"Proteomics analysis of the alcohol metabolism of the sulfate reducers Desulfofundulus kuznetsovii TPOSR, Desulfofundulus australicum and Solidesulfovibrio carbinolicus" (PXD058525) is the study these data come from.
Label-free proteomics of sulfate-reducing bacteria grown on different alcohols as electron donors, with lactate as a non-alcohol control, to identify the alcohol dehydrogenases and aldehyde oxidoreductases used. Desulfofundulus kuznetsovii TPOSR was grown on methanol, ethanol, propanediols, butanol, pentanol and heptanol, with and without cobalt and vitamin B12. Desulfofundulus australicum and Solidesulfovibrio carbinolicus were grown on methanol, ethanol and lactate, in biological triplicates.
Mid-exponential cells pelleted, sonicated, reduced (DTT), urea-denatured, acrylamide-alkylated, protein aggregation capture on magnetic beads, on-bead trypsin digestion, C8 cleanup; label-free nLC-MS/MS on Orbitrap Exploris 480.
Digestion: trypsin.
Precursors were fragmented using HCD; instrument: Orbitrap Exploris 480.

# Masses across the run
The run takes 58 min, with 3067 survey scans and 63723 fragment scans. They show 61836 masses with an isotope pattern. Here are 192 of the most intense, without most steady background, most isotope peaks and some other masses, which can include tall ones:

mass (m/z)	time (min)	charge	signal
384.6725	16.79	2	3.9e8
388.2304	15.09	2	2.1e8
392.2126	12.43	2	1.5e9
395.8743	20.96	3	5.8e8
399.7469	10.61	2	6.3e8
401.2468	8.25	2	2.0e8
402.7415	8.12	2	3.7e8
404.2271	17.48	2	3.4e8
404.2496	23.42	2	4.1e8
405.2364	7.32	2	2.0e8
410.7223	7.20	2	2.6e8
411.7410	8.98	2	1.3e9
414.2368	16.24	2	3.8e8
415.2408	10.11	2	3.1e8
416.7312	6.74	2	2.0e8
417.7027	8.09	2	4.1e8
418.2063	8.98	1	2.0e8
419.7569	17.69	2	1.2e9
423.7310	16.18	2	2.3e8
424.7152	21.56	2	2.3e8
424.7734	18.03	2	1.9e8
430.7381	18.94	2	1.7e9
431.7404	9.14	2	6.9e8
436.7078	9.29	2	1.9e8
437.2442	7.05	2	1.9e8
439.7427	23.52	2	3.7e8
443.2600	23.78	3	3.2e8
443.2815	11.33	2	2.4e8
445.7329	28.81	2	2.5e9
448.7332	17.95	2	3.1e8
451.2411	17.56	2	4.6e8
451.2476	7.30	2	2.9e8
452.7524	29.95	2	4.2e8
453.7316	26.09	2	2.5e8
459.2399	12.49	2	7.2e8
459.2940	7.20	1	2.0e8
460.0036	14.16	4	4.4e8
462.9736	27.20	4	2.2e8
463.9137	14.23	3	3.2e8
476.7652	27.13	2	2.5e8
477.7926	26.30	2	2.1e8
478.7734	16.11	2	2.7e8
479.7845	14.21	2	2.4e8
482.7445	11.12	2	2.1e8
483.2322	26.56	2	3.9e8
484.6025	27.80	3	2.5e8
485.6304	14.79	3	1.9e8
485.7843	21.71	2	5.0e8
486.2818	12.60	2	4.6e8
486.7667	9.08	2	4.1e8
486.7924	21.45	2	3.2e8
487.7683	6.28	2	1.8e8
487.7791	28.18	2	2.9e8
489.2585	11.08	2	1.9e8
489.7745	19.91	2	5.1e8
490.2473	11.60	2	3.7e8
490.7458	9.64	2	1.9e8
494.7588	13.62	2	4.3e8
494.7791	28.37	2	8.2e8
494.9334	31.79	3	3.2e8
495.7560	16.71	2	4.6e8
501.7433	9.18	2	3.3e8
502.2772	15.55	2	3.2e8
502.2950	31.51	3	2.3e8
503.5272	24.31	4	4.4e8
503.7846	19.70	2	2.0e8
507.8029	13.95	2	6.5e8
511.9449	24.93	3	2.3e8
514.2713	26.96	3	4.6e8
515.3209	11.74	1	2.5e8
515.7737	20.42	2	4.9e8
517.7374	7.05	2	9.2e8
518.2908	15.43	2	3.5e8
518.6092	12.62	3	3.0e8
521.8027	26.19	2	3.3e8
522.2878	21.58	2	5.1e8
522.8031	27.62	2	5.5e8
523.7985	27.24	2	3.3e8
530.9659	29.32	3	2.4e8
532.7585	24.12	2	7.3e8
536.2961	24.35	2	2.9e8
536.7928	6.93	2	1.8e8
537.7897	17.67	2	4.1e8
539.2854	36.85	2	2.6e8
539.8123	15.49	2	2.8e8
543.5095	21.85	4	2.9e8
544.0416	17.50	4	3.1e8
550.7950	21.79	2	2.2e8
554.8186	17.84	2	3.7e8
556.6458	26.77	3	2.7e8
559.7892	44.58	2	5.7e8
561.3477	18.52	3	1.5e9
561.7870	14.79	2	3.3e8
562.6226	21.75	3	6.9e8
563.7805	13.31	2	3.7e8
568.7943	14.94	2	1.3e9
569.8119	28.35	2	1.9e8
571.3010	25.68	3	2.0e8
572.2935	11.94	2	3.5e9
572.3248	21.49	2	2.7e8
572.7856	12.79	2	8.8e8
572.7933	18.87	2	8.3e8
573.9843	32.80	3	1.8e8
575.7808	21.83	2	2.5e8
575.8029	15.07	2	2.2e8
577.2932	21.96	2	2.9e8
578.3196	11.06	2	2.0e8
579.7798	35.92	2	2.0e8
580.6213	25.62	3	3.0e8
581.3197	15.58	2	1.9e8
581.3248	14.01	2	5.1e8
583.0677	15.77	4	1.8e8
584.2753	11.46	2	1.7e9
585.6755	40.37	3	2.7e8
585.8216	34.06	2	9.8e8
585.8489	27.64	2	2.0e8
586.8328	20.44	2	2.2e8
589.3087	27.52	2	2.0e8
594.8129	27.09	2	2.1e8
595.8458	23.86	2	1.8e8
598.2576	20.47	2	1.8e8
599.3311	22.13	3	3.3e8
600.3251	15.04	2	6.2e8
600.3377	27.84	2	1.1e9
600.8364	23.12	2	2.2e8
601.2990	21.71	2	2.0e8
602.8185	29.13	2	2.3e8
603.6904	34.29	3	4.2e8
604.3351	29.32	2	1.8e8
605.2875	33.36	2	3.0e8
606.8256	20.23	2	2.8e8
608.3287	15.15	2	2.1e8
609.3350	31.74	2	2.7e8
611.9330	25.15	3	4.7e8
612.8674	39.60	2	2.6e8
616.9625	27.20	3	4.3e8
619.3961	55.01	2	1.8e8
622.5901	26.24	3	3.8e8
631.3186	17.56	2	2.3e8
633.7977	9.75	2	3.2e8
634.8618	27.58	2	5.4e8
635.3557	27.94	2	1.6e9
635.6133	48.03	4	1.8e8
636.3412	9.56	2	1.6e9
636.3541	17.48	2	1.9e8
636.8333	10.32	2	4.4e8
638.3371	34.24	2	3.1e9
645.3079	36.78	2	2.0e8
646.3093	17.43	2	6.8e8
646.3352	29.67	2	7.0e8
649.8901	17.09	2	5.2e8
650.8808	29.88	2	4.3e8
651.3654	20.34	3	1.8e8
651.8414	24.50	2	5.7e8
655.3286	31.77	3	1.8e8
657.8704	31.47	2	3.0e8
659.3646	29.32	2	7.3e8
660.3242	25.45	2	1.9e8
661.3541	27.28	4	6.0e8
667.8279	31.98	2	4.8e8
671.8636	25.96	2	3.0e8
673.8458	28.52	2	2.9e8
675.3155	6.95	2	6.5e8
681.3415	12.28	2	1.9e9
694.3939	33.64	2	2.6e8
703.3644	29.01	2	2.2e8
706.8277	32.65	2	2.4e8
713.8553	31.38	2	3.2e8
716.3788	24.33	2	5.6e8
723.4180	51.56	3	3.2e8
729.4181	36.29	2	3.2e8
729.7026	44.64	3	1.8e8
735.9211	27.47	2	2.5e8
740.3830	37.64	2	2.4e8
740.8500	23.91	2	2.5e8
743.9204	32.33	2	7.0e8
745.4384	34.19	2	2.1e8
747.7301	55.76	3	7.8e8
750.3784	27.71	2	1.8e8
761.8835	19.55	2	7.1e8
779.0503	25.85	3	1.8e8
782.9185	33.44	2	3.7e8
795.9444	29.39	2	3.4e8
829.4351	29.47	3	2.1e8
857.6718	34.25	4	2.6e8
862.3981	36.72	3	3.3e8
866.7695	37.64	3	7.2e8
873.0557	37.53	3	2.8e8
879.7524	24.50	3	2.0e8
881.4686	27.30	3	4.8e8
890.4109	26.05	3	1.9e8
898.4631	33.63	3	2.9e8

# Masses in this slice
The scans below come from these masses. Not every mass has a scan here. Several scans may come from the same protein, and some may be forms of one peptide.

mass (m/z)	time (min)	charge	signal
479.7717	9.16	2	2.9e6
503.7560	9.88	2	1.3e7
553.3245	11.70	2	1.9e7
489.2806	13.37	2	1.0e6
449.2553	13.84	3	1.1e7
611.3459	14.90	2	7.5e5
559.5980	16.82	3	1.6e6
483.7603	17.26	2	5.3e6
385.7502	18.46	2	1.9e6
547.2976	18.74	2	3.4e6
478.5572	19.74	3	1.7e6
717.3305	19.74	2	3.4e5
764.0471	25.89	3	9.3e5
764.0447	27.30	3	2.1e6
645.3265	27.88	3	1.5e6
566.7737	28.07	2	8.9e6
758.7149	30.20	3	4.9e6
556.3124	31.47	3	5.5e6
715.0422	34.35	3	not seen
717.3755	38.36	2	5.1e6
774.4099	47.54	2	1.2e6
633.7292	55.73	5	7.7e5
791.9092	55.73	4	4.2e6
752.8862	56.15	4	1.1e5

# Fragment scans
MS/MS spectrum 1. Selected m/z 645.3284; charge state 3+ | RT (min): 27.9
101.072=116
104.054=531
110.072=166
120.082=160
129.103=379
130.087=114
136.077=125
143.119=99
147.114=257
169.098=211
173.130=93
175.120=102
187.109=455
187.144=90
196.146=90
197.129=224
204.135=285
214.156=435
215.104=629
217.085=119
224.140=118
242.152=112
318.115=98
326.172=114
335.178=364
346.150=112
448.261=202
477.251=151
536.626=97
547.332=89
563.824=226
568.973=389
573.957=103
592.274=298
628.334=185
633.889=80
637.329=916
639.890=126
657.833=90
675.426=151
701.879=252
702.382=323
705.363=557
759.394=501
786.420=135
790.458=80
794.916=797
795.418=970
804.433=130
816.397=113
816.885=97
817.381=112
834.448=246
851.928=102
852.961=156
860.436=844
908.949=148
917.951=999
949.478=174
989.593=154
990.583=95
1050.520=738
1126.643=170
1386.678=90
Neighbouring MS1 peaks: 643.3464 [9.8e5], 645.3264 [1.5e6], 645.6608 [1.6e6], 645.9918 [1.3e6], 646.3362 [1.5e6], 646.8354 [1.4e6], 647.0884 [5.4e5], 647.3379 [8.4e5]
Fragment ions:
147.114 → y1 +K
204.135 → y2 +G
335.178 → y3 +M
448.261 → y4 +L
547.332 → y5 +V
675.426 → y6 +K
790.458 → y7 +D
989.593 → y9 +AK
1126.643 → y10 +H
563.824 → y10++
701.879 → y12++ +FE
759.394 → y13++ +D
794.916 → y14++ +A
860.436 → y15++ +M
573.957 → y15+++
917.951 → y16++ +D
215.104 → b2 +VD
346.150 → b3 +M
129.103 → y1-H2O
130.087 → y1-NH3
851.928 → y15-NH3++
908.949 → y16-H2O++
187.109 → a2
318.115 → internal DMA
104.054 → Imm-M
110.072 → Imm-H
120.082 → Imm-F
702.382 → y12++ M+1
795.418 → y14++ M+1
Best match: VDMADFEHAKDKVLMGK, probability 99%
Protein: ATP-dependent zinc metalloprotease FtsH (ftsH, A0A4V0YQY1, Solidesulfovibrio carbinolicus)

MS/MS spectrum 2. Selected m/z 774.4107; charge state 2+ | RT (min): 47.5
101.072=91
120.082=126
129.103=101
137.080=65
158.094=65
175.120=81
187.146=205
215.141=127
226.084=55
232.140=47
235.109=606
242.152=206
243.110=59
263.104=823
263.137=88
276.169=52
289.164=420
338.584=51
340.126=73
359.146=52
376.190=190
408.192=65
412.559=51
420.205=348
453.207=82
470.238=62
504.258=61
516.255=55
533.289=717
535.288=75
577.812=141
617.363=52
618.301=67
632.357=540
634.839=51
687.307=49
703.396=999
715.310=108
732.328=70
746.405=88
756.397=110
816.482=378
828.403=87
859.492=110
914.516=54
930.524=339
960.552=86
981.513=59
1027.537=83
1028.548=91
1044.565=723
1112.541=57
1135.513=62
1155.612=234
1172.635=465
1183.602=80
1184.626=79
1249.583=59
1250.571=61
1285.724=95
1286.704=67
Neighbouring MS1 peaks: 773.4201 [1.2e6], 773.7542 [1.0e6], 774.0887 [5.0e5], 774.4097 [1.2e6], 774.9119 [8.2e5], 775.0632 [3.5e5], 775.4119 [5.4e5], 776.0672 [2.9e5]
Fragment ions:
175.120 → y1 +R
232.140 → y2 +G
289.164 → y3 +G
420.205 → y4 +M
533.289 → y5 +L
632.357 → y6 +V
703.396 → y7 +A
816.482 → y8 +L
930.524 → y9 +N
1044.565 → y10 +N
1172.635 → y11 +Q
1285.724 → y12 +L
263.104 → b2 +DF
376.190 → b3 +L
732.328 → b6 +QNN
158.094 → y1-NH3
1027.537 → y10-NH3
1155.612 → y11-NH3
634.839 → y12-NH3++
715.310 → b6-NH3
828.403 → b7-NH3
235.109 → a2
242.152 → internal LQ
243.110 → internal QN
470.238 → internal LQNN
101.072 → Imm-Q
120.082 → Imm-F
1028.548 → y10-NH3 M+1
Best match: DFLQNNLAVLMGGR, probability 99%
Protein: ATP-dependent zinc metalloprotease FtsH (ftsH, A0A4V0YQY1, Solidesulfovibrio carbinolicus)

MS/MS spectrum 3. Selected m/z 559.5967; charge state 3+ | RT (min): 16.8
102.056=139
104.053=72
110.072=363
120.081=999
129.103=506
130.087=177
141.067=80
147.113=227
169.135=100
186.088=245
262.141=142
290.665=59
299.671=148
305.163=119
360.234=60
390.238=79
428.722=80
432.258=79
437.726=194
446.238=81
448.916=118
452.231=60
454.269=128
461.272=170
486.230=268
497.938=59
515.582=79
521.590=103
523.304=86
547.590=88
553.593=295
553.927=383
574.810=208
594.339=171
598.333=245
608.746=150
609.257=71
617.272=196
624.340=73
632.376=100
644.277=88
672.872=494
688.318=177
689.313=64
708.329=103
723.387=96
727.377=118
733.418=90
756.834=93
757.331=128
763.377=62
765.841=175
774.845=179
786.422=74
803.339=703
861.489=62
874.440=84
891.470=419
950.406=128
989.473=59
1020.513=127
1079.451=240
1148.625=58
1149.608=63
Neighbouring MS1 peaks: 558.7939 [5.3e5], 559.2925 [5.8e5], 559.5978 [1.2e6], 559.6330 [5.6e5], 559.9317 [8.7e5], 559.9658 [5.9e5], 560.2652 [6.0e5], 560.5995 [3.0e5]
Fragment ions:
147.113 → y1 +K
262.141 → y2 +D
390.238 → y3 +K
461.272 → y4 +A
598.333 → y5 +H
299.671 → y5++
727.377 → y6 +E
874.440 → y7 +F
437.726 → y7++
989.473 → y8 +D
486.230 → b4
617.272 → b5 +M
688.318 → b6 +A
803.339 → b7 +D
950.406 → b8 +F
1079.451 → b9 +E
644.277 → b11++ +HA
708.329 → b12++ +K
765.841 → b13++ +D
129.103 → y1-H2O
130.087 → y1-NH3
290.665 → y5-H2O++
428.722 → y7-H2O++
756.834 → b13-H2O++
757.331 → b13-NH3++
553.593 → parent-H2O+++
553.927 → parent-NH3+++
102.056 → Imm-E
104.053 → Imm-M
110.072 → Imm-H
120.081 → Imm-F
Best match: DRVDMADFEHAKDK, probability 99%
Protein: ATP-dependent zinc metalloprotease FtsH (ftsH, A0A4V0YQY1, Solidesulfovibrio carbinolicus)
Probable second peptide in the scan: GGAFPVKEPAEAYGRK (3+, m/z 559.63): b3 186.088, y3 360.234, y4 523.304, y5 594.339, b8 786.422, y8 891.470, y9 1020.513

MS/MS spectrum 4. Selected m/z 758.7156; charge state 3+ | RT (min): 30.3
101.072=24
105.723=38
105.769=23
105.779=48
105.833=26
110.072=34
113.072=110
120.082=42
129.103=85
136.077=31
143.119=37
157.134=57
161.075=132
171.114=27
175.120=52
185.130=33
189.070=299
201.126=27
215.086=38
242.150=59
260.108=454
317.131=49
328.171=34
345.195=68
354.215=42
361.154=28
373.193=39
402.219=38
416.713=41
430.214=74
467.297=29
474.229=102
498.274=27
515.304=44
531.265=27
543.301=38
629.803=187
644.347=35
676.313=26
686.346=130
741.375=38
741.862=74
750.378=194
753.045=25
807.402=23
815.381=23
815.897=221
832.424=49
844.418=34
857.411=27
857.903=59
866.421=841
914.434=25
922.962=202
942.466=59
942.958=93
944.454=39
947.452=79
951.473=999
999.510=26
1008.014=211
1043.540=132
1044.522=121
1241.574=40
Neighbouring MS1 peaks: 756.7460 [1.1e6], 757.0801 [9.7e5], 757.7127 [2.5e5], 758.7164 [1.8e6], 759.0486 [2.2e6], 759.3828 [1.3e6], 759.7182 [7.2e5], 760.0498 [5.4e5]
Fragment ions:
175.120 → y1 +R
676.313 → y5
832.424 → y6 +R
416.713 → y6++
947.452 → y7 +D
474.229 → y7++
629.803 → y10++ +PVD
686.346 → y11++ +L
750.378 → y12++ +Q
815.897 → y13++ +M
866.421 → y14++ +T
922.962 → y15++ +I
951.473 → y16++ +G
1008.014 → y17++ +L
1043.540 → y18++ +A
189.070 → b2 +GM
260.108 → b3 +A
373.193 → b4 +L
430.214 → b5 +G
543.301 → b6 +I
644.347 → b7 +T
1241.574 → y10-NH3
741.375 → y12-H2O++
741.862 → y12-NH3++
857.411 → y14-H2O++
857.903 → y14-NH3++
942.466 → y16-H2O++
942.958 → y16-NH3++
999.510 → b10-NH3
161.075 → a2
345.195 → a4
402.219 → a5
515.304 → a6
753.045 → parent-NH3+++
143.119 → internal LG-CO
157.134 → internal AL-CO
171.114 → internal LG
185.130 → internal AL
242.150 → internal QL
361.154 → internal TMQ
101.072 → Imm-Q
110.072 → Imm-H
136.077 → Imm-Y
Best match: GMALGITMQLPVDDRHNYSR, probability 99%
Protein: ATP-dependent zinc metalloprotease FtsH (ftsH, A0A4V0YQY1, Solidesulfovibrio carbinolicus)

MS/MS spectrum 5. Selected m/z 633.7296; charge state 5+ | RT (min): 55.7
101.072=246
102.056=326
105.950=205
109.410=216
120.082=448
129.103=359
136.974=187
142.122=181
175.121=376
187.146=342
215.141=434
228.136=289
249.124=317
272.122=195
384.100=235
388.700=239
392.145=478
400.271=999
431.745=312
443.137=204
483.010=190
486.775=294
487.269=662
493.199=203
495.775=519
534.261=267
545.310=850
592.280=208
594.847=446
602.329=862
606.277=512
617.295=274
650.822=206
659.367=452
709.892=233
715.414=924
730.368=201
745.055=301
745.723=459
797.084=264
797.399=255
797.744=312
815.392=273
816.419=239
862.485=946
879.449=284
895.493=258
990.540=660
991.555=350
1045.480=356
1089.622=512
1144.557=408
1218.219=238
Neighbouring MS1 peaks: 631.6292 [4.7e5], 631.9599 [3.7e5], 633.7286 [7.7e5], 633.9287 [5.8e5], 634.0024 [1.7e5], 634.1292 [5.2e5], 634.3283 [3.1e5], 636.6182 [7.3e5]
Fragment ions:
175.121 → y1 +R
400.271 → y3 +PK
602.329 → y5 +SD
715.414 → y6 +L
862.485 → y7 +F
431.745 → y7++
990.540 → y8 +Q
495.775 → y8++
1089.622 → y9 +V
545.310 → y9++
594.847 → y10++ +V
659.367 → y11++ +E
709.892 → y12++ +T
745.055 → y19+++
797.084 → y21+++ +GV
215.141 → b2 +IT
606.277 → b5 +FED
486.775 → y8-H2O++
487.269 → y8-NH3++
815.392 → b8-H2O
187.146 → a2
228.136 → internal VQ
249.124 → internal TF
392.145 → internal FED
493.199 → internal TFED
101.072 → Imm-Q
102.056 → Imm-E
120.082 → Imm-F
Best match: ITFEDVAGVDEAKEELTEVVQFLSDPKR, probability 99%
Protein: ATP-dependent zinc metalloprotease FtsH (ftsH, A0A4V0YQY1, Solidesulfovibrio carbinolicus)

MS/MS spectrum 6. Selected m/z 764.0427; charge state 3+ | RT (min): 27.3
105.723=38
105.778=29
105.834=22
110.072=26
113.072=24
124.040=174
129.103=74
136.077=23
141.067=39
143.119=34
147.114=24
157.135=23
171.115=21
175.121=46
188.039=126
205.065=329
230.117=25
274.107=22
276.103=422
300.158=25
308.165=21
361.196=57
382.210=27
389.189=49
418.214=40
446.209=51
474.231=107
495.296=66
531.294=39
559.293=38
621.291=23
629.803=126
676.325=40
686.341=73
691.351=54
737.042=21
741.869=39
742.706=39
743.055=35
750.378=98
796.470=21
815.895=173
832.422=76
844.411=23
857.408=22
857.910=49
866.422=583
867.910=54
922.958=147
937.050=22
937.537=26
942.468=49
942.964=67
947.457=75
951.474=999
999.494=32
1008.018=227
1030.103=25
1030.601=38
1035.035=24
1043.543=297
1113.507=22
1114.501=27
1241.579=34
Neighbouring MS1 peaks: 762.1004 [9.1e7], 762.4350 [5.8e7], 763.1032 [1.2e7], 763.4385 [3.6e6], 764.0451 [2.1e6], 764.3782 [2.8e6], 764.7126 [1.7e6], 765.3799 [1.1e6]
Relative to scan 4, the neutral mass is about 15.98 Da heavier. Recurring here: scan 4's y11++, y12++, y13++, y14++, y15++, y16++, y17++ and y18++. Moved by the same mass: that scan's b6 to 559.293.
Fragment ions:
175.121 → y1 +R
676.325 → y5
832.422 → y6 +R
947.457 → y7 +D
474.231 → y7++
629.803 → y10++ +PVD
686.341 → y11++ +L
750.378 → y12++ +Q
815.895 → y13++ +M
866.422 → y14++ +T
922.958 → y15++ +I
951.474 → y16++ +G
1008.018 → y17++ +L
1043.543 → y18++ +A
205.065 → b2 +GM(ox)
276.103 → b3 +A
389.189 → b4 +L
446.209 → b5 +G
559.293 → b6 +I
1241.579 → y10-NH3
621.291 → y10-NH3++
741.869 → y12-NH3++
857.408 → y14-H2O++
857.910 → y14-NH3++
942.468 → y16-H2O++
942.964 → y16-NH3++
999.494 → y17-NH3++
1035.035 → y18-NH3++
141.067 → b2-CH4SO
382.210 → b5-CH4SO
495.296 → b6-CH4SO
418.214 → a5
143.119 → internal LG-CO
171.115 → internal LG
110.072 → Imm-H
136.077 → Imm-Y
Best match: GM(ox)ALGITMQLPVDDRHNYSR, probability 99%
Protein: ATP-dependent zinc metalloprotease FtsH (ftsH, A0A4V0YQY1, Solidesulfovibrio carbinolicus)

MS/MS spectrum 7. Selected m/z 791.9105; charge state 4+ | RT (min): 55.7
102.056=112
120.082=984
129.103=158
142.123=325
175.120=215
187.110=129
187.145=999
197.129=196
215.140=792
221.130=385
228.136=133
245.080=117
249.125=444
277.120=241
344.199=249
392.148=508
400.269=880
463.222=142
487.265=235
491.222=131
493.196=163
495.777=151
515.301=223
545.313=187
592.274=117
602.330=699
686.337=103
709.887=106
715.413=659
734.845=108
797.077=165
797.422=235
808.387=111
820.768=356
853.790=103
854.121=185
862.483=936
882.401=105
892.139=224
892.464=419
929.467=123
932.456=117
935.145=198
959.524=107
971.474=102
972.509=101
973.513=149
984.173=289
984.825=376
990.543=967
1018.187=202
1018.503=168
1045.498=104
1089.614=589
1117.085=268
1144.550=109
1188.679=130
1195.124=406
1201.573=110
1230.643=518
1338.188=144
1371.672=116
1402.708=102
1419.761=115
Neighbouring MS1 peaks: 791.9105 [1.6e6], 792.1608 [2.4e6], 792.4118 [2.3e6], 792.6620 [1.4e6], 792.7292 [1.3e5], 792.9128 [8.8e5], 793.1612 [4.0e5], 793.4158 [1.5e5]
Same neutral mass as scan 5, at another charge and at about the same time. The peaks in common include that scan's y6, y7, y8, y8++, y9, y9++, y12++ and y21+++.
Fragment ions:
175.120 → y1 +R
400.269 → y3 +PK
515.301 → y4 +D
602.330 → y5 +S
715.413 → y6 +L
862.483 → y7 +F
990.543 → y8 +Q
495.777 → y8++
1089.614 → y9 +V
545.313 → y9++
1188.679 → y10 +V
709.887 → y12++ +TE
959.524 → y16++
1117.085 → y19++ +DEA
1195.124 → y21++ +GV
797.077 → y21+++
1230.643 → y22++ +A
820.768 → y22+++
853.790 → y23+++ +V
892.139 → y24+++ +D
935.145 → y25+++ +E
984.173 → y26+++ +F
215.140 → b2 +IT
973.513 → y8-NH3
487.265 → y8-NH3++
197.129 → b2-H2O
344.199 → b3-H2O
808.387 → b15-H2O++
187.145 → a2
221.130 → internal TF-CO
228.136 → internal VQ
245.080 → internal ED
249.125 → internal TF
277.120 → internal FE
392.148 → internal FED
463.222 → internal FLSD
493.196 → internal TFED
102.056 → Imm-E
120.082 → Imm-F
854.121 → y23+++ M+1
Best match: ITFEDVAGVDEAKEELTEVVQFLSDPKR, probability 99%
Protein: ATP-dependent zinc metalloprotease FtsH (ftsH, A0A4V0YQY1, Solidesulfovibrio carbinolicus)

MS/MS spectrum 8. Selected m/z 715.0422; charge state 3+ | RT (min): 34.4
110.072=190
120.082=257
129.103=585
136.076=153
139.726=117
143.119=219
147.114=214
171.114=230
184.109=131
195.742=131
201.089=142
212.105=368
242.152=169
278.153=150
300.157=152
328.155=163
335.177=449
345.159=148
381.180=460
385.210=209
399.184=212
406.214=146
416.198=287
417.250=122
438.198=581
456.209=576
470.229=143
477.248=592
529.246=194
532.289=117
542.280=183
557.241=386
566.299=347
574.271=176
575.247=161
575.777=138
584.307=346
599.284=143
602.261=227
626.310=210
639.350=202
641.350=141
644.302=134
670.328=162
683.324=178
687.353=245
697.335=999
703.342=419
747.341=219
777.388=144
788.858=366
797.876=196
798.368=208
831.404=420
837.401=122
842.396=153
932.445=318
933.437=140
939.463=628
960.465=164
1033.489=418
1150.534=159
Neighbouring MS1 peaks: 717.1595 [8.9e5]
Fragment ions:
417.250 → y3 +IER
703.342 → y6 +GND
831.404 → y8 +GA
416.198 → y8++
932.445 → y9 +T
1033.489 → y10 +T
171.114 → b2 +VA
300.157 → b3 +E
542.280 → b5 +EL
641.350 → b6 +V
143.119 → a2
Best match: VAEELVLNQLTTGAGNDIER picked at isotope +1, probability 65%; VAEELVLN(deam)QLTTGAGNDIER, probability 20%
Protein: ATP-dependent zinc metalloprotease FtsH (ftsH, A0A4V0YQY1, Solidesulfovibrio carbinolicus)

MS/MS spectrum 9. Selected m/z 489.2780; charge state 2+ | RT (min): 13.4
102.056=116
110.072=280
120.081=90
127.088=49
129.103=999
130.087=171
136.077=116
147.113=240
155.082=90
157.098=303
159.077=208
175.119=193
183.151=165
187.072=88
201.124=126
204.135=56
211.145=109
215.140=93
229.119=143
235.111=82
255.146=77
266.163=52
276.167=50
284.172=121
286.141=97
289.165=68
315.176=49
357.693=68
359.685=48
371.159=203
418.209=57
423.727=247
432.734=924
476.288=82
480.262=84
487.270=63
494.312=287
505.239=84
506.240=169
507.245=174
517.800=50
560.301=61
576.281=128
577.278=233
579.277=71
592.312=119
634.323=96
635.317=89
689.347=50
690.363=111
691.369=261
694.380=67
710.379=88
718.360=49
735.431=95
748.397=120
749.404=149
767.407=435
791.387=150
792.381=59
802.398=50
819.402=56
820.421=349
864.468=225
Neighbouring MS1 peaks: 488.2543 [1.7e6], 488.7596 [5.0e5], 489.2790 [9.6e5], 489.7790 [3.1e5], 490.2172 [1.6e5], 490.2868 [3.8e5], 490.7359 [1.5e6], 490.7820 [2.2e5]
Fragment ions:
147.113 → y1 +K
284.172 → y2 +H
494.312 → y4 +PI
710.379 → y6 +TD
767.407 → y7 +G
864.468 → y8 +P
432.734 → y8++
211.145 → b2 +LP
694.380 → b7
129.103 → y1-H2O
130.087 → y1-NH3
266.163 → y2-H2O
592.312 → y5-NH3
749.404 → y7-H2O
423.727 → y8-H2O++
183.151 → a2
371.159 → internal PGTD
110.072 → Imm-H
Best match: LPGTDPIHK, probability 99%
Protein: ATP-dependent zinc metalloprotease FtsH (ftsH, A0A4V0YQY1, Solidesulfovibrio carbinolicus)
Probable second peptide in the scan: GVELASEGGR (2+, m/z 487.75): b2 157.098, y1 175.119, b3 286.141, y3 289.165, y4 418.209, y5 505.239

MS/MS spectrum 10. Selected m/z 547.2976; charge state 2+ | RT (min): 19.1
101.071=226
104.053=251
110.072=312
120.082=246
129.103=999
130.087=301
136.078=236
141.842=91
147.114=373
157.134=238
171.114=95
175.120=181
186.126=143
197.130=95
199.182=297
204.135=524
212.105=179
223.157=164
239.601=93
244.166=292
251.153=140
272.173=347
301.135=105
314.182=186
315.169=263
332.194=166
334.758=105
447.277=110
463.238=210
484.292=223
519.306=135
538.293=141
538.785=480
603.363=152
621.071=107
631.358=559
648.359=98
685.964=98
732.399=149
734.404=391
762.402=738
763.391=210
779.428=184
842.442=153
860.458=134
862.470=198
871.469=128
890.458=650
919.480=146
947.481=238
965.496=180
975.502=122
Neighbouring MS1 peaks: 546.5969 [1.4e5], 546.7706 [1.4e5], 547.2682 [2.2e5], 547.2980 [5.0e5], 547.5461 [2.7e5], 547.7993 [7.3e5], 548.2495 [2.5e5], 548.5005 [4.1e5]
Fragment ions:
147.114 → y1 +K
204.135 → y2 +G
332.194 → y3 +Q
463.238 → y4 +M
484.292 → b4
631.358 → b5 +F
762.402 → b6 +M
890.458 → b7 +Q
947.481 → b8 +G
129.103 → y1-H2O
130.087 → y1-NH3
186.126 → y2-H2O
314.182 → y3-H2O
315.169 → y3-NH3
603.363 → a5
734.404 → a6
862.470 → a7
919.480 → a8
538.293 → parent-H2O++
538.785 → parent-NH3++
101.071 → Imm-Q
104.053 → Imm-M
120.082 → Imm-F
Best match: VRDLFMQGK, probability 99%
Protein: ATP-dependent zinc metalloprotease FtsH (ftsH, A0A4V0YQY1, Solidesulfovibrio carbinolicus)

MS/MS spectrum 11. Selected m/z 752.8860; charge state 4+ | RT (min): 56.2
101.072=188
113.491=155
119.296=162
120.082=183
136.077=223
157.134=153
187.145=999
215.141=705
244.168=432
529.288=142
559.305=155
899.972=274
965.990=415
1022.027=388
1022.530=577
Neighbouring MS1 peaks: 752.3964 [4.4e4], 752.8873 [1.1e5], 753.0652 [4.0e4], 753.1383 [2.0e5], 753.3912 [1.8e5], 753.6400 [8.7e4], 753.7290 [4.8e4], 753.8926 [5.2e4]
Against scan 5, the neutral mass is about 156.10 Da lighter. Shared peaks include scan 5's b2. Moved by the same mass: scan 5's y3 to 244.168 (y2 here), y6 to 559.305 (y5 here).
Fragment ions:
244.168 → y2 +PK
559.305 → y5 +LSD
215.141 → b2 +IT
187.145 → a2
101.072 → Imm-Q
120.082 → Imm-F
Best match: ITFEDVAGVDEAKEELTEVVQFLSDPK, probability 60%
Protein: ATP-dependent zinc metalloprotease FtsH (ftsH, A0A4V0YQY1, Solidesulfovibrio carbinolicus), if the peptide is right

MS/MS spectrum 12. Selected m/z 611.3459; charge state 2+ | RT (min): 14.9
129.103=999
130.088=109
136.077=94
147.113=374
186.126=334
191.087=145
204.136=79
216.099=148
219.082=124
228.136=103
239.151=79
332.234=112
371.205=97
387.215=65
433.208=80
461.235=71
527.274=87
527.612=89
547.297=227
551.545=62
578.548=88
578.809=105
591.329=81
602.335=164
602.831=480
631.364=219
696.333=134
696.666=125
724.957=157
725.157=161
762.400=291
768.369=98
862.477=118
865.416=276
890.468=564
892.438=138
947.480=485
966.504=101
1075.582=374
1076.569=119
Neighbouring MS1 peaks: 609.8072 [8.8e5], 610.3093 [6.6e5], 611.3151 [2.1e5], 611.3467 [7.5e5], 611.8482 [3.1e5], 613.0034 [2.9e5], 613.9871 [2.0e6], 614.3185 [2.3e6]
Against scan 10, this peptide measures about 128.10 Da heavier. The peaks in common include scan 10's b5, b6, b7, b8 and y1. Shifted by that mass: that scan's y2 to 332.234 (y3 here), y4 to 591.329 (y5 here).
Fragment ions:
147.113 → y1 +K
332.234 → y3 +GK
591.329 → y5 +MQ
966.504 → y8 +DLF
371.205 → b3 +VRD
631.364 → b5 +LF
762.400 → b6 +M
890.468 → b7 +Q
947.480 → b8 +G
1075.582 → b9 +K
129.103 → y1-H2O
130.088 → y1-NH3
239.151 → b2-NH3
602.335 → parent-H2O++
602.831 → parent-NH3++
186.126 → internal GK
Best match: VRDLFMQGKK, probability 99%
Protein: ATP-dependent zinc metalloprotease FtsH (ftsH, A0A4V0YQY1, Solidesulfovibrio carbinolicus)

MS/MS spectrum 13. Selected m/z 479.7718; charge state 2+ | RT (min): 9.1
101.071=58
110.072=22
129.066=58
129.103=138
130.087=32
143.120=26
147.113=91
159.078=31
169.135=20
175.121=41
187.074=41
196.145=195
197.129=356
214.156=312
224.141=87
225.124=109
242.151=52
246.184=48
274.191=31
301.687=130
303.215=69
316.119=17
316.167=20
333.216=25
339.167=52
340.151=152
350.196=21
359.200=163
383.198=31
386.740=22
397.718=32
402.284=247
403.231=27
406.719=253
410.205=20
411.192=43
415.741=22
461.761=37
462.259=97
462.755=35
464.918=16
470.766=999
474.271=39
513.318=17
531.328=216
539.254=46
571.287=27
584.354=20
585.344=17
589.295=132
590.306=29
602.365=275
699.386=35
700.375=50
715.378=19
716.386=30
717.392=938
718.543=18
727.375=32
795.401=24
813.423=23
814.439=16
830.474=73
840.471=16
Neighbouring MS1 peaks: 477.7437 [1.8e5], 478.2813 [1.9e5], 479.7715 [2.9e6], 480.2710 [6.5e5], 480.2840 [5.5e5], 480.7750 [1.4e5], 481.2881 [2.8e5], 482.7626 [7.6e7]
Fragment ions:
147.113 → y1 +K
303.215 → y2 +R
402.284 → y3 +V
531.328 → y4 +E
602.365 → y5 +A
301.687 → y5++
717.392 → y6 +D
359.200 → y6++
830.474 → y7 +I
415.741 → y7++
242.151 → b2 +QI
406.719 → b7++
129.103 → y1-H2O
130.087 → y1-NH3
513.318 → y4-H2O
584.354 → y5-H2O
585.344 → y5-NH3
699.386 → y6-H2O
350.196 → y6-H2O++
224.141 → b2-H2O
225.124 → b2-NH3
339.167 → b3-H2O
340.151 → b3-NH3
410.205 → b4-H2O
411.192 → b4-NH3
539.254 → b5-H2O
795.401 → b7-NH3
397.718 → b7-H2O++
101.071 → a1
214.156 → a2
470.766 → parent-H2O++
159.078 → internal DA-CO
187.074 → internal DA
Best match: QIDAEVRK, probability 99%
Protein: ATP-dependent zinc metalloprotease FtsH (ftsH, A0A4V0YQY1, Solidesulfovibrio carbinolicus)

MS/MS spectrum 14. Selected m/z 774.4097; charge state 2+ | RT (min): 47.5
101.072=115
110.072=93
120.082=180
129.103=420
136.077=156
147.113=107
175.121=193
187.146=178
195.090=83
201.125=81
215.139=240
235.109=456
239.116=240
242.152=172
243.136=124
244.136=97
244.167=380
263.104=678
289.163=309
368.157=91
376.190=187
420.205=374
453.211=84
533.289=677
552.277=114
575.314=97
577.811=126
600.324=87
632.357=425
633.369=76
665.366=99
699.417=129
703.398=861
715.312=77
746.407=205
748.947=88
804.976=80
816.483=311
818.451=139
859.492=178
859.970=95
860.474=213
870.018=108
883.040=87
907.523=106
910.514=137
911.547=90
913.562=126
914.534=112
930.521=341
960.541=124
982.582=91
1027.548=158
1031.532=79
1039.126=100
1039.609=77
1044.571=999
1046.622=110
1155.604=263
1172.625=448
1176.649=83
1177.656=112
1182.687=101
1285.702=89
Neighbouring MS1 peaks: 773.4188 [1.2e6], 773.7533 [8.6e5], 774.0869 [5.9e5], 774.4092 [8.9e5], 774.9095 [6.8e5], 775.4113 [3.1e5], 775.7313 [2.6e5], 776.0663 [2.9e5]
The same precursor as scan 2 and at about the same time. The peaks in common include scan 2's y5, y6, y7, y8, y9, y10, y11 and y12.
Fragment ions:
175.121 → y1 +R
289.163 → y3 +GG
420.205 → y4 +M
533.289 → y5 +L
632.357 → y6 +V
703.398 → y7 +A
816.483 → y8 +L
930.521 → y9 +N
1044.571 → y10 +N
1172.625 → y11 +Q
1285.702 → y12 +L
263.104 → b2 +DF
376.190 → b3 +L
1027.548 → y10-NH3
1155.604 → y11-NH3
715.312 → b6-NH3
235.109 → a2
242.152 → internal LQ
101.072 → Imm-Q
120.082 → Imm-F
Best match: DFLQNNLAVLMGGR, probability 99%
Protein: ATP-dependent zinc metalloprotease FtsH (ftsH, A0A4V0YQY1, Solidesulfovibrio carbinolicus)

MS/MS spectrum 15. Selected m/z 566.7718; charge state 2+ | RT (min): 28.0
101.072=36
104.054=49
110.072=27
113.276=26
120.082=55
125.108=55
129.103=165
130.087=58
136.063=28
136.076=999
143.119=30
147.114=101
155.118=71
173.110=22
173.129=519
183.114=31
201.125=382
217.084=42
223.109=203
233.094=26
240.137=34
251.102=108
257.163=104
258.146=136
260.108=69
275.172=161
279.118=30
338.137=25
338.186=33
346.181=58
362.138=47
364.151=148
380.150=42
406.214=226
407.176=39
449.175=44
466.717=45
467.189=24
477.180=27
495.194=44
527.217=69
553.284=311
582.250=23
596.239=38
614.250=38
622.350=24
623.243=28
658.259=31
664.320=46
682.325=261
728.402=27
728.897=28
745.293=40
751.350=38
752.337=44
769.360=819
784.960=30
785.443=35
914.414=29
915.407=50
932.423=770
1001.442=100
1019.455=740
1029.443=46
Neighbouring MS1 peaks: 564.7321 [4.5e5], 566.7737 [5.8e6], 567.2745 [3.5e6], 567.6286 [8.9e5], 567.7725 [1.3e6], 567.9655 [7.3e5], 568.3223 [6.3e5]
Fragment ions:
147.114 → y1 +K
275.172 → y2 +Q
406.214 → y3 +M
553.284 → y4 +F
682.325 → y5 +E
769.360 → y6 +S
932.423 → y7 +Y
466.717 → y7++
1019.455 → y8 +S
201.125 → b2 +LS
129.103 → y1-H2O
130.087 → y1-NH3
257.163 → y2-H2O
258.146 → y2-NH3
664.320 → y5-H2O
751.350 → y6-H2O
752.337 → y6-NH3
914.414 → y7-H2O
1001.442 → y8-H2O
183.114 → b2-H2O
346.181 → b3-H2O
173.129 → a2
217.084 → internal SE
223.109 → internal SY-CO
233.094 → internal SY-H2O
251.102 → internal SY
260.108 → internal MQ
279.118 → internal FM
338.137 → internal SYS
362.138 → internal YSE-H2O
364.151 → internal SEF
380.150 → internal YSE
407.176 → internal FMQ
495.194 → internal SEFM
527.217 → internal YSEF
101.072 → Imm-Q
104.054 → Imm-M
120.082 → Imm-F
136.076 → Imm-Y
Best match: LSYSEFMQK, probability 99%
Protein: ATP-dependent zinc metalloprotease FtsH (ftsH, A0A4V0YQY1, Solidesulfovibrio carbinolicus)

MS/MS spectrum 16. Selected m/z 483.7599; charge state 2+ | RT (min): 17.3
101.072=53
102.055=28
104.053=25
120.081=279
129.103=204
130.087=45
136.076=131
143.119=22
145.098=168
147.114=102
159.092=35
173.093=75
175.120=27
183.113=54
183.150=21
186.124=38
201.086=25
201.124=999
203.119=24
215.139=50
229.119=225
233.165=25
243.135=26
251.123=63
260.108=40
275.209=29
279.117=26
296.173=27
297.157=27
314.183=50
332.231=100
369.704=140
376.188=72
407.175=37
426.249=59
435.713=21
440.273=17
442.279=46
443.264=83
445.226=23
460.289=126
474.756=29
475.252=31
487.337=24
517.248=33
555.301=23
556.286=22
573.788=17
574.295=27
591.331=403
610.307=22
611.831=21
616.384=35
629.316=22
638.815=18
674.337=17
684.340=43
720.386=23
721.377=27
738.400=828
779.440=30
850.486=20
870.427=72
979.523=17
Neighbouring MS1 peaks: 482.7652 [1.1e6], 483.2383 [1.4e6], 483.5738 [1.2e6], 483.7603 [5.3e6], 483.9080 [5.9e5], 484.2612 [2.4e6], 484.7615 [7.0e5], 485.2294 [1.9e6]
Compared with scan 12, this peptide measures about 255.17 Da lighter. Recurring here: that scan's y1, y3 and y5. Moved by the same mass: that scan's b5 to 376.188 (b3 here).
Fragment ions:
147.114 → y1 +K
275.209 → y2 +K
332.231 → y3 +G
460.289 → y4 +Q
591.331 → y5 +M
738.400 → y6 +F
369.704 → y6++
426.249 → y7++ +L
229.119 → b2 +DL
376.188 → b3 +F
129.103 → y1-H2O
130.087 → y1-NH3
442.279 → y4-H2O
443.264 → y4-NH3
721.377 → y6-NH3
201.124 → a2
474.756 → parent-H2O++
186.124 → internal GK
251.123 → internal FM-CO
260.108 → internal MQ
279.117 → internal FM
314.183 → internal QGK
407.175 → internal FMQ
445.226 → internal MQGK
101.072 → Imm-Q
104.053 → Imm-M
120.081 → Imm-F
Best match: DLFMQGKK, probability 99%
Protein: ATP-dependent zinc metalloprotease FtsH (ftsH, A0A4V0YQY1, Solidesulfovibrio carbinolicus)

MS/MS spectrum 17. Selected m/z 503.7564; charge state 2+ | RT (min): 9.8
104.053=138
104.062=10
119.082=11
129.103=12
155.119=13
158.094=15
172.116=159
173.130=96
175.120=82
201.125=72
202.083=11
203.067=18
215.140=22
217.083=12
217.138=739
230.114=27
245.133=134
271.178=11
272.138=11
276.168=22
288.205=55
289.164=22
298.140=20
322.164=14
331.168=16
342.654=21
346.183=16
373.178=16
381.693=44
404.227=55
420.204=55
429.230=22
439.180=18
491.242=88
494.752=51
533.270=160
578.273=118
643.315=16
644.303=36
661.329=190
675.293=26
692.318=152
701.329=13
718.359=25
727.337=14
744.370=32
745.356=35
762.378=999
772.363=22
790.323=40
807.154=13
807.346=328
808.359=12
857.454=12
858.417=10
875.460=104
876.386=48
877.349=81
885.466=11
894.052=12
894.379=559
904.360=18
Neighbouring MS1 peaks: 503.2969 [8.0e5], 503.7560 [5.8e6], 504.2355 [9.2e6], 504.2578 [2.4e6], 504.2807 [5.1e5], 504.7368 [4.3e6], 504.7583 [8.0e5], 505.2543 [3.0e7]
Fragment ions:
175.120 → y1 +R
276.168 → y2 +T
404.227 → y3 +Q
533.270 → y4 +E
661.329 → y5 +Q
331.168 → y5++
762.378 → y6 +T
381.693 → y6++
875.460 → y7 +I
245.133 → b2 +MI
346.183 → b3 +T
158.094 → y1-NH3
643.315 → y5-H2O
644.303 → y5-NH3
322.164 → y5-H2O++
744.370 → y6-H2O
745.356 → y6-NH3
373.178 → y6-NH3++
857.454 → y7-H2O
429.230 → y7-H2O++
217.138 → a2
494.752 → parent-H2O++
215.140 → internal IT
230.114 → internal TQ
104.053 → Imm-M
Best match: MITQEQTR, probability 99%
Protein: ATP-dependent zinc metalloprotease FtsH (ftsH, A0A4V0YQY1, Solidesulfovibrio carbinolicus)
Probable second peptide in the scan: ISDNSAMNR (2+, m/z 504.23): b2 201.125, y2 289.164, y3 420.204, y4 491.242, y5 578.273, y6 692.318, y7 807.346, y8 894.379

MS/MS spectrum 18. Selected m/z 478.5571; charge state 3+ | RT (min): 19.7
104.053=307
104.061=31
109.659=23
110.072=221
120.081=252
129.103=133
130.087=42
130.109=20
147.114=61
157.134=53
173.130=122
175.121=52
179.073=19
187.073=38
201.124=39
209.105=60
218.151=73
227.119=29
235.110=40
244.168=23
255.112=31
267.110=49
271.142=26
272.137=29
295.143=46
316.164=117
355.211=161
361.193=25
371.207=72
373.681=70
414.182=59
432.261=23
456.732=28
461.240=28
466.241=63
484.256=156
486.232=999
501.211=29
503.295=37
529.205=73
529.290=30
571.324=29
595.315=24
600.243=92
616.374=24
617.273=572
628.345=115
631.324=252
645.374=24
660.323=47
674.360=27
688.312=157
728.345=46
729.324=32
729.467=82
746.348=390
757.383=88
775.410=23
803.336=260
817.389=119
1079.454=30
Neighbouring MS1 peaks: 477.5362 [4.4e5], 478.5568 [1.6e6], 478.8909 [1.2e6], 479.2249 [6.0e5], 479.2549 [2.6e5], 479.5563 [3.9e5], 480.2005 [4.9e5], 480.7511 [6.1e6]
Relative to scan 3, this peptide measures about 243.12 Da lighter. Recurring here: scan 3's b4, b5, b6, b7, b9 and y1. Moved by the same mass, divided by the ion's charge: that scan's y4 to 218.151 (y2 here), y5 to 355.211 (y3 here), y6 to 484.256 (y4 here), y7 to 631.324 (y5 here), y7++ to 316.164 (y5++ here).
Fragment ions:
147.114 → y1 +K
218.151 → y2 +A
355.211 → y3 +H
484.256 → y4 +E
631.324 → y5 +F
316.164 → y5++
746.348 → y6 +D
373.681 → y6++
817.389 → y7 +A
272.137 → b2 +DR
371.207 → b3 +V
486.232 → b4 +D
617.273 → b5 +M
688.312 → b6 +A
803.336 → b7 +D
1079.454 → b9 +FE
129.103 → y1-H2O
130.087 → y1-NH3
201.124 → y2-NH3
466.241 → y4-H2O
728.345 → y6-H2O
729.324 → y6-NH3
255.112 → b2-NH3
235.110 → b4-NH3++
600.243 → b5-NH3
660.323 → a6
187.073 → internal AD
209.105 → internal HA
267.110 → internal EH
414.182 → internal FEH
529.205 → internal DFEH
104.053 → Imm-M
110.072 → Imm-H
120.081 → Imm-F
Best match: DRVDMADFEHAK, probability 99%
Protein: ATP-dependent zinc metalloprotease FtsH (ftsH, A0A4V0YQY1, Solidesulfovibrio carbinolicus)

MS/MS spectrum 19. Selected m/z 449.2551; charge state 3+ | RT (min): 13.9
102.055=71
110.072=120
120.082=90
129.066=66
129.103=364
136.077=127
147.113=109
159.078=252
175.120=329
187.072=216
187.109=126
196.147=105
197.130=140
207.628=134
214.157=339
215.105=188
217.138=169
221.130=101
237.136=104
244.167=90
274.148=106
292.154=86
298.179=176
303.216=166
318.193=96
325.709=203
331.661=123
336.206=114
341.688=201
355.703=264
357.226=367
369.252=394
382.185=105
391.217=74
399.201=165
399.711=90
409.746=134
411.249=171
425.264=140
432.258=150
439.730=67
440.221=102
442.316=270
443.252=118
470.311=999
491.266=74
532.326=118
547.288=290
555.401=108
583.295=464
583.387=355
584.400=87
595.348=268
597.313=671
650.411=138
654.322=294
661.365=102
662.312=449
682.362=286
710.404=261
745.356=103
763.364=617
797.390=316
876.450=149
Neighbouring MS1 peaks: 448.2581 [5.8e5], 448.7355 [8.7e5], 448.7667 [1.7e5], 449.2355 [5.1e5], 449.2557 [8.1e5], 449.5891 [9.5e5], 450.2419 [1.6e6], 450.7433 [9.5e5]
Fragment ions:
175.120 → y1 +R
303.216 → y2 +K
432.258 → y3 +E
547.288 → y4 +D
274.148 → y4++
662.312 → y5 +D
331.661 → y5++
763.364 → y6 +T
382.185 → y6++
876.450 → y7 +L
357.226 → b3 +RSL
470.311 → b4 +I
207.628 → y3-H2O++
745.356 → y6-H2O
442.316 → a4
443.252 → parent-H2O+++
102.055 → Imm-E
Best match: RSLILTDDEKR, probability 99%
Protein: ATP-dependent zinc metalloprotease FtsH (ftsH, A0A4V0YQY1, Solidesulfovibrio carbinolicus)

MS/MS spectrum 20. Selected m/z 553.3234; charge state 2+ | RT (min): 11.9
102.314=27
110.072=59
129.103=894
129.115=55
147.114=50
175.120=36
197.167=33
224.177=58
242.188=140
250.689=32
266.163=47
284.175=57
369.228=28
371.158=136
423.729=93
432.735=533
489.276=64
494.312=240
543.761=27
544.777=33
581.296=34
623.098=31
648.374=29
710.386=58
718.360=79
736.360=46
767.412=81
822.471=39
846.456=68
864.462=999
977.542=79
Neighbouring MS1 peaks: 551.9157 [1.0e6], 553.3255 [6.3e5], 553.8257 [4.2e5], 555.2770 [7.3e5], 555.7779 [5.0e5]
Relative to scan 9, the neutral mass is about 128.09 Da heavier. Recurring here: scan 9's y1, y2, y4, y6, y7, y8 and y8++. Shifted by that mass: that scan's b7 to 822.471 (b8 here).
Fragment ions:
147.114 → y1 +K
284.175 → y2 +H
494.312 → y4 +PI
710.386 → y6 +TD
767.412 → y7 +G
864.462 → y8 +P
432.735 → y8++
977.542 → y9 +L
489.276 → y9++
242.188 → b2 +KL
822.471 → b8
129.103 → y1-H2O
266.163 → y2-H2O
846.456 → y8-H2O
423.729 → y8-H2O++
224.177 → b2-H2O
371.158 → internal PGTD
581.296 → internal PGTDPI
110.072 → Imm-H
Best match: KLPGTDPIHK, probability 99%
Protein: ATP-dependent zinc metalloprotease FtsH (ftsH, A0A4V0YQY1, Solidesulfovibrio carbinolicus)

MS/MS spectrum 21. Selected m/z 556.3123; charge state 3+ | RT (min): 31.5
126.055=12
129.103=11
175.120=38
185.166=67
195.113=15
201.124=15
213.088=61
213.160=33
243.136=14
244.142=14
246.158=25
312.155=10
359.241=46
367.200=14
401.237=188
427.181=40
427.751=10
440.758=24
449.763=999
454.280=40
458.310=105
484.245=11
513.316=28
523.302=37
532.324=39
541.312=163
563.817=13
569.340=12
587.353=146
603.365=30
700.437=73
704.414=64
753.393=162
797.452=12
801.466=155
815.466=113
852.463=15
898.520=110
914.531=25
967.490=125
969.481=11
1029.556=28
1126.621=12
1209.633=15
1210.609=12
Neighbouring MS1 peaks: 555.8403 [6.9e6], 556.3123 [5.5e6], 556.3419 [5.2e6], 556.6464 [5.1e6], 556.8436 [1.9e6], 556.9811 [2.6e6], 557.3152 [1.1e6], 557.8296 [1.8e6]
Fragment ions:
175.120 → y1 +R
246.158 → y2 +A
359.241 → y3 +L
458.310 → y4 +V
587.353 → y5 +E
700.437 → y6 +L
815.466 → y7 +D
914.531 → y8 +V
1029.556 → y9 +D
1126.621 → y10 +P
563.817 → y10++
244.142 → b2 +RS
454.280 → b4 +PL
541.312 → b5 +S
753.393 → b7 +PD
852.463 → b8 +V
967.490 → b9 +D
484.245 → b9++
1209.633 → b11 +LE
569.340 → y5-H2O
797.452 → y7-H2O
523.302 → b5-H2O
513.316 → a5
312.155 → internal PDV
Best match: RSPLSPDVDLEVLAR, probability 99%
Protein: ATP-dependent zinc metalloprotease FtsH (ftsH, A0A4V0YQY1, Solidesulfovibrio carbinolicus)
Probable second peptide in the scan: LVPPTAPFLR (2+, m/z 555.84): b2 213.160, y4 532.324, y5 603.365, y6 704.414, y7 801.466, y8 898.520

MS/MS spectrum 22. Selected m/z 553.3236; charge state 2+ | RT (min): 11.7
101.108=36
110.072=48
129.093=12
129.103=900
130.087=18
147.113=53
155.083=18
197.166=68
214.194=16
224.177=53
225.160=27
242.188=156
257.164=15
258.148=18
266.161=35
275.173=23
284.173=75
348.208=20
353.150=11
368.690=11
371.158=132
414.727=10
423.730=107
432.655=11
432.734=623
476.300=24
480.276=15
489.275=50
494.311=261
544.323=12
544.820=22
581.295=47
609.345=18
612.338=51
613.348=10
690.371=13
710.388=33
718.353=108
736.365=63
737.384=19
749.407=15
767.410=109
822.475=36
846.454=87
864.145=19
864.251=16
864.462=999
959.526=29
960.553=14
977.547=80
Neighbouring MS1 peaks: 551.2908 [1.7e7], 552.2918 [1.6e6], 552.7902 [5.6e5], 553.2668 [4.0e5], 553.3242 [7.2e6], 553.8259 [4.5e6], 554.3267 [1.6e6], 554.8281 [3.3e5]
The same precursor as scan 20 and at about the same time. Shared peaks include scan 20's y2, y4, y6, y7, y8, y8++, y9 and y9++.
Fragment ions:
147.113 → y1 +K
284.173 → y2 +H
494.311 → y4 +PI
710.388 → y6 +TD
767.410 → y7 +G
864.462 → y8 +P
432.734 → y8++
977.547 → y9 +L
489.275 → y9++
242.188 → b2 +KL
612.338 → b6
822.475 → b8 +PI
480.276 → b9++ +H
129.103 → y1-H2O
130.087 → y1-NH3
266.161 → y2-H2O
476.300 → y4-H2O
846.454 → y8-H2O
423.730 → y8-H2O++
224.177 → b2-H2O
225.160 → b2-NH3
101.108 → a1
214.194 → a2
544.323 → parent-H2O++
155.083 → internal PG
348.208 → internal PIH
371.158 → internal PGTD
581.295 → internal PGTDPI
110.072 → Imm-H
Best match: KLPGTDPIHK, probability 99%
Protein: ATP-dependent zinc metalloprotease FtsH (ftsH, A0A4V0YQY1, Solidesulfovibrio carbinolicus)

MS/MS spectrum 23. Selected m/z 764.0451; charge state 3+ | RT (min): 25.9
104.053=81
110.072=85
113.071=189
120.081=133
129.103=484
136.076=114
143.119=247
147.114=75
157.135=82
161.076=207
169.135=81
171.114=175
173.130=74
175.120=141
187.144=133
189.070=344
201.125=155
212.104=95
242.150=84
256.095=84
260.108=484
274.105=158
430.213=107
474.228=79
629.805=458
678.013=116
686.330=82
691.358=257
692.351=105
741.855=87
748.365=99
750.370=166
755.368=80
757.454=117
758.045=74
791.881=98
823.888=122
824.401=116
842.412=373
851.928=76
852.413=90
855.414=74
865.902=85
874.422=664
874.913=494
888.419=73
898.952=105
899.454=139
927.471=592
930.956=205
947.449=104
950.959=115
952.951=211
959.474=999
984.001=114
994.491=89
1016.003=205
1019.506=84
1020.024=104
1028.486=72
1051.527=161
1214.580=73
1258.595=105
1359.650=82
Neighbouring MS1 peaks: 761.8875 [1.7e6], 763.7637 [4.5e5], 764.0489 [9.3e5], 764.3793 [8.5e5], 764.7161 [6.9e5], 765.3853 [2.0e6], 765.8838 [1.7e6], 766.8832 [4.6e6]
Same precursor as scan 6. A modification may sit on another residue here, which would move the fragments between the two sites. Shared peaks include scan 6's y1, y7, y7++, y10++, y11++ and y12++.
Fragment ions:
175.120 → y1 +R
947.449 → y7
474.228 → y7++
1258.595 → y10 +PVD
629.805 → y10++
686.330 → y11++ +L
750.370 → y12++ +Q
823.888 → y13++ +M(ox)
874.422 → y14++ +T
930.956 → y15++ +I
959.474 → y16++ +G
1016.003 → y17++ +L
1051.527 → y18++ +A
189.070 → b2 +GM
260.108 → b3 +A
430.213 → b5 +LG
741.855 → y12-NH3++
842.412 → y14-CH4SO++
865.902 → y14-NH3++
898.952 → y15-CH4SO++
927.471 → y16-CH4SO++
950.959 → y16-NH3++
161.076 → a2
758.045 → parent-H2O+++
143.119 → internal LG-CO
171.114 → internal LG
242.150 → internal QL
104.053 → Imm-M
110.072 → Imm-H
136.076 → Imm-Y
899.454 → y15-CH4SO++ M+1
Best match: GMALGITM(ox)QLPVDDRHNYSR, probability 99%
Protein: ATP-dependent zinc metalloprotease FtsH (ftsH, A0A4V0YQY1, Solidesulfovibrio carbinolicus)

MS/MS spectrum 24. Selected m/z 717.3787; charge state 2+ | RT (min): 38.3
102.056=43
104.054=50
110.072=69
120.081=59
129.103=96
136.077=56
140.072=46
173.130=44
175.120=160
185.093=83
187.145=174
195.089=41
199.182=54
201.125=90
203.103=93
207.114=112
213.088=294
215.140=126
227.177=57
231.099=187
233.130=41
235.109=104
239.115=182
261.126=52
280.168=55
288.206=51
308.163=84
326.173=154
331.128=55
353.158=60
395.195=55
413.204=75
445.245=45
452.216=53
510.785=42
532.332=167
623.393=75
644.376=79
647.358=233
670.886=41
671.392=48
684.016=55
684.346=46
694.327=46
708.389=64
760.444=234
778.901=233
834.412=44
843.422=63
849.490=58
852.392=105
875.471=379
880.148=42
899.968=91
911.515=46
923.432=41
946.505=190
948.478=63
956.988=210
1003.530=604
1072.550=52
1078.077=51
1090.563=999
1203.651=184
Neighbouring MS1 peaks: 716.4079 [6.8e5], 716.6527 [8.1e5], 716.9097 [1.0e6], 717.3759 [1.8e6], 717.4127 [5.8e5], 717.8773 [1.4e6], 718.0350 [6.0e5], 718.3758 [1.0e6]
Fragment ions:
175.120 → y1 +R
288.206 → y2 +L
532.332 → y4 +ML
647.358 → y5 +D
760.444 → y6 +I
875.471 → y7 +D
946.505 → y8 +A
1003.530 → y9 +G
1090.563 → y10 +S
1203.651 → y11 +I
231.099 → b2 +ET
1072.550 → y10-H2O
213.088 → b2-H2O
326.173 → b3-H2O
413.204 → b4-H2O
102.056 → a1
203.103 → a2
173.130 → internal IS-CO
187.145 → internal TI-CO
199.182 → internal LL-CO
201.125 → internal IS
215.140 → internal TI
227.177 → internal LL
331.128 → internal SGAD
104.054 → Imm-M
Best match: ETISGADIDMLLR, probability 90%
Protein: ATP-dependent zinc metalloprotease FtsH (ftsH, A0A4V0YQY1, Solidesulfovibrio carbinolicus)

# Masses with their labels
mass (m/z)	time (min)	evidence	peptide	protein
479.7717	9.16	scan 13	QIDAEVRK	ftsH
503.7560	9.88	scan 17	MITQEQTR	ftsH
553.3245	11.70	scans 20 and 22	KLPGTDPIHK	ftsH
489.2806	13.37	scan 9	LPGTDPIHK	ftsH
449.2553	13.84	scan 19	RSLILTDDEKR	ftsH
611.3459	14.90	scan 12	VRDLFMQGKK	ftsH
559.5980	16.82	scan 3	DRVDMADFEHAKDK	ftsH
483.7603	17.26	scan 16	DLFMQGKK	ftsH
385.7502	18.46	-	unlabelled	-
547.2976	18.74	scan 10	VRDLFMQGK	ftsH
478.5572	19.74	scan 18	DRVDMADFEHAK	ftsH
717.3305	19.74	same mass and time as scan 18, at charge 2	DRVDMADFEHAK	ftsH
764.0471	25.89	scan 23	GMALGITM(ox)QLPVDDRHNYSR	ftsH
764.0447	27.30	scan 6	GM(ox)ALGITMQLPVDDRHNYSR	ftsH
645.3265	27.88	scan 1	VDMADFEHAKDKVLMGK	ftsH
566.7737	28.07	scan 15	LSYSEFMQK	ftsH
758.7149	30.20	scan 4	GMALGITMQLPVDDRHNYSR	ftsH
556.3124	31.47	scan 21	RSPLSPDVDLEVLAR	ftsH
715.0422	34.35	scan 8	VAEELVLNQLTTGAGNDIER picked at isotope +1 (uncertain)	ftsH
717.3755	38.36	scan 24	ETISGADIDMLLR	ftsH
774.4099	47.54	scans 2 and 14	DFLQNNLAVLMGGR	ftsH
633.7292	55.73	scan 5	ITFEDVAGVDEAKEELTEVVQFLSDPKR	ftsH
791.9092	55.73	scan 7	ITFEDVAGVDEAKEELTEVVQFLSDPKR	ftsH
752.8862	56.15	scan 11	ITFEDVAGVDEAKEELTEVVQFLSDPK (uncertain)	ftsH, if the peptide is right

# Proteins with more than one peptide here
- Scans 1, 2, 3, 4, 5, 6, 7, 8, 9, 10, 12, 13, 14, 15, 16, 17, 18, 19, 20, 21, 22, 23 and 24: 18 peptides of ATP-dependent zinc metalloprotease FtsH (ftsH, A0A4V0YQY1, Solidesulfovibrio carbinolicus). These scans cover residues 35-43, 142-177, 234-243, 338-352, 379-397, 400-410, 425-434, 441-494, 543-550 and 581-593 of its 675 residues. Scan 11 may belong here too.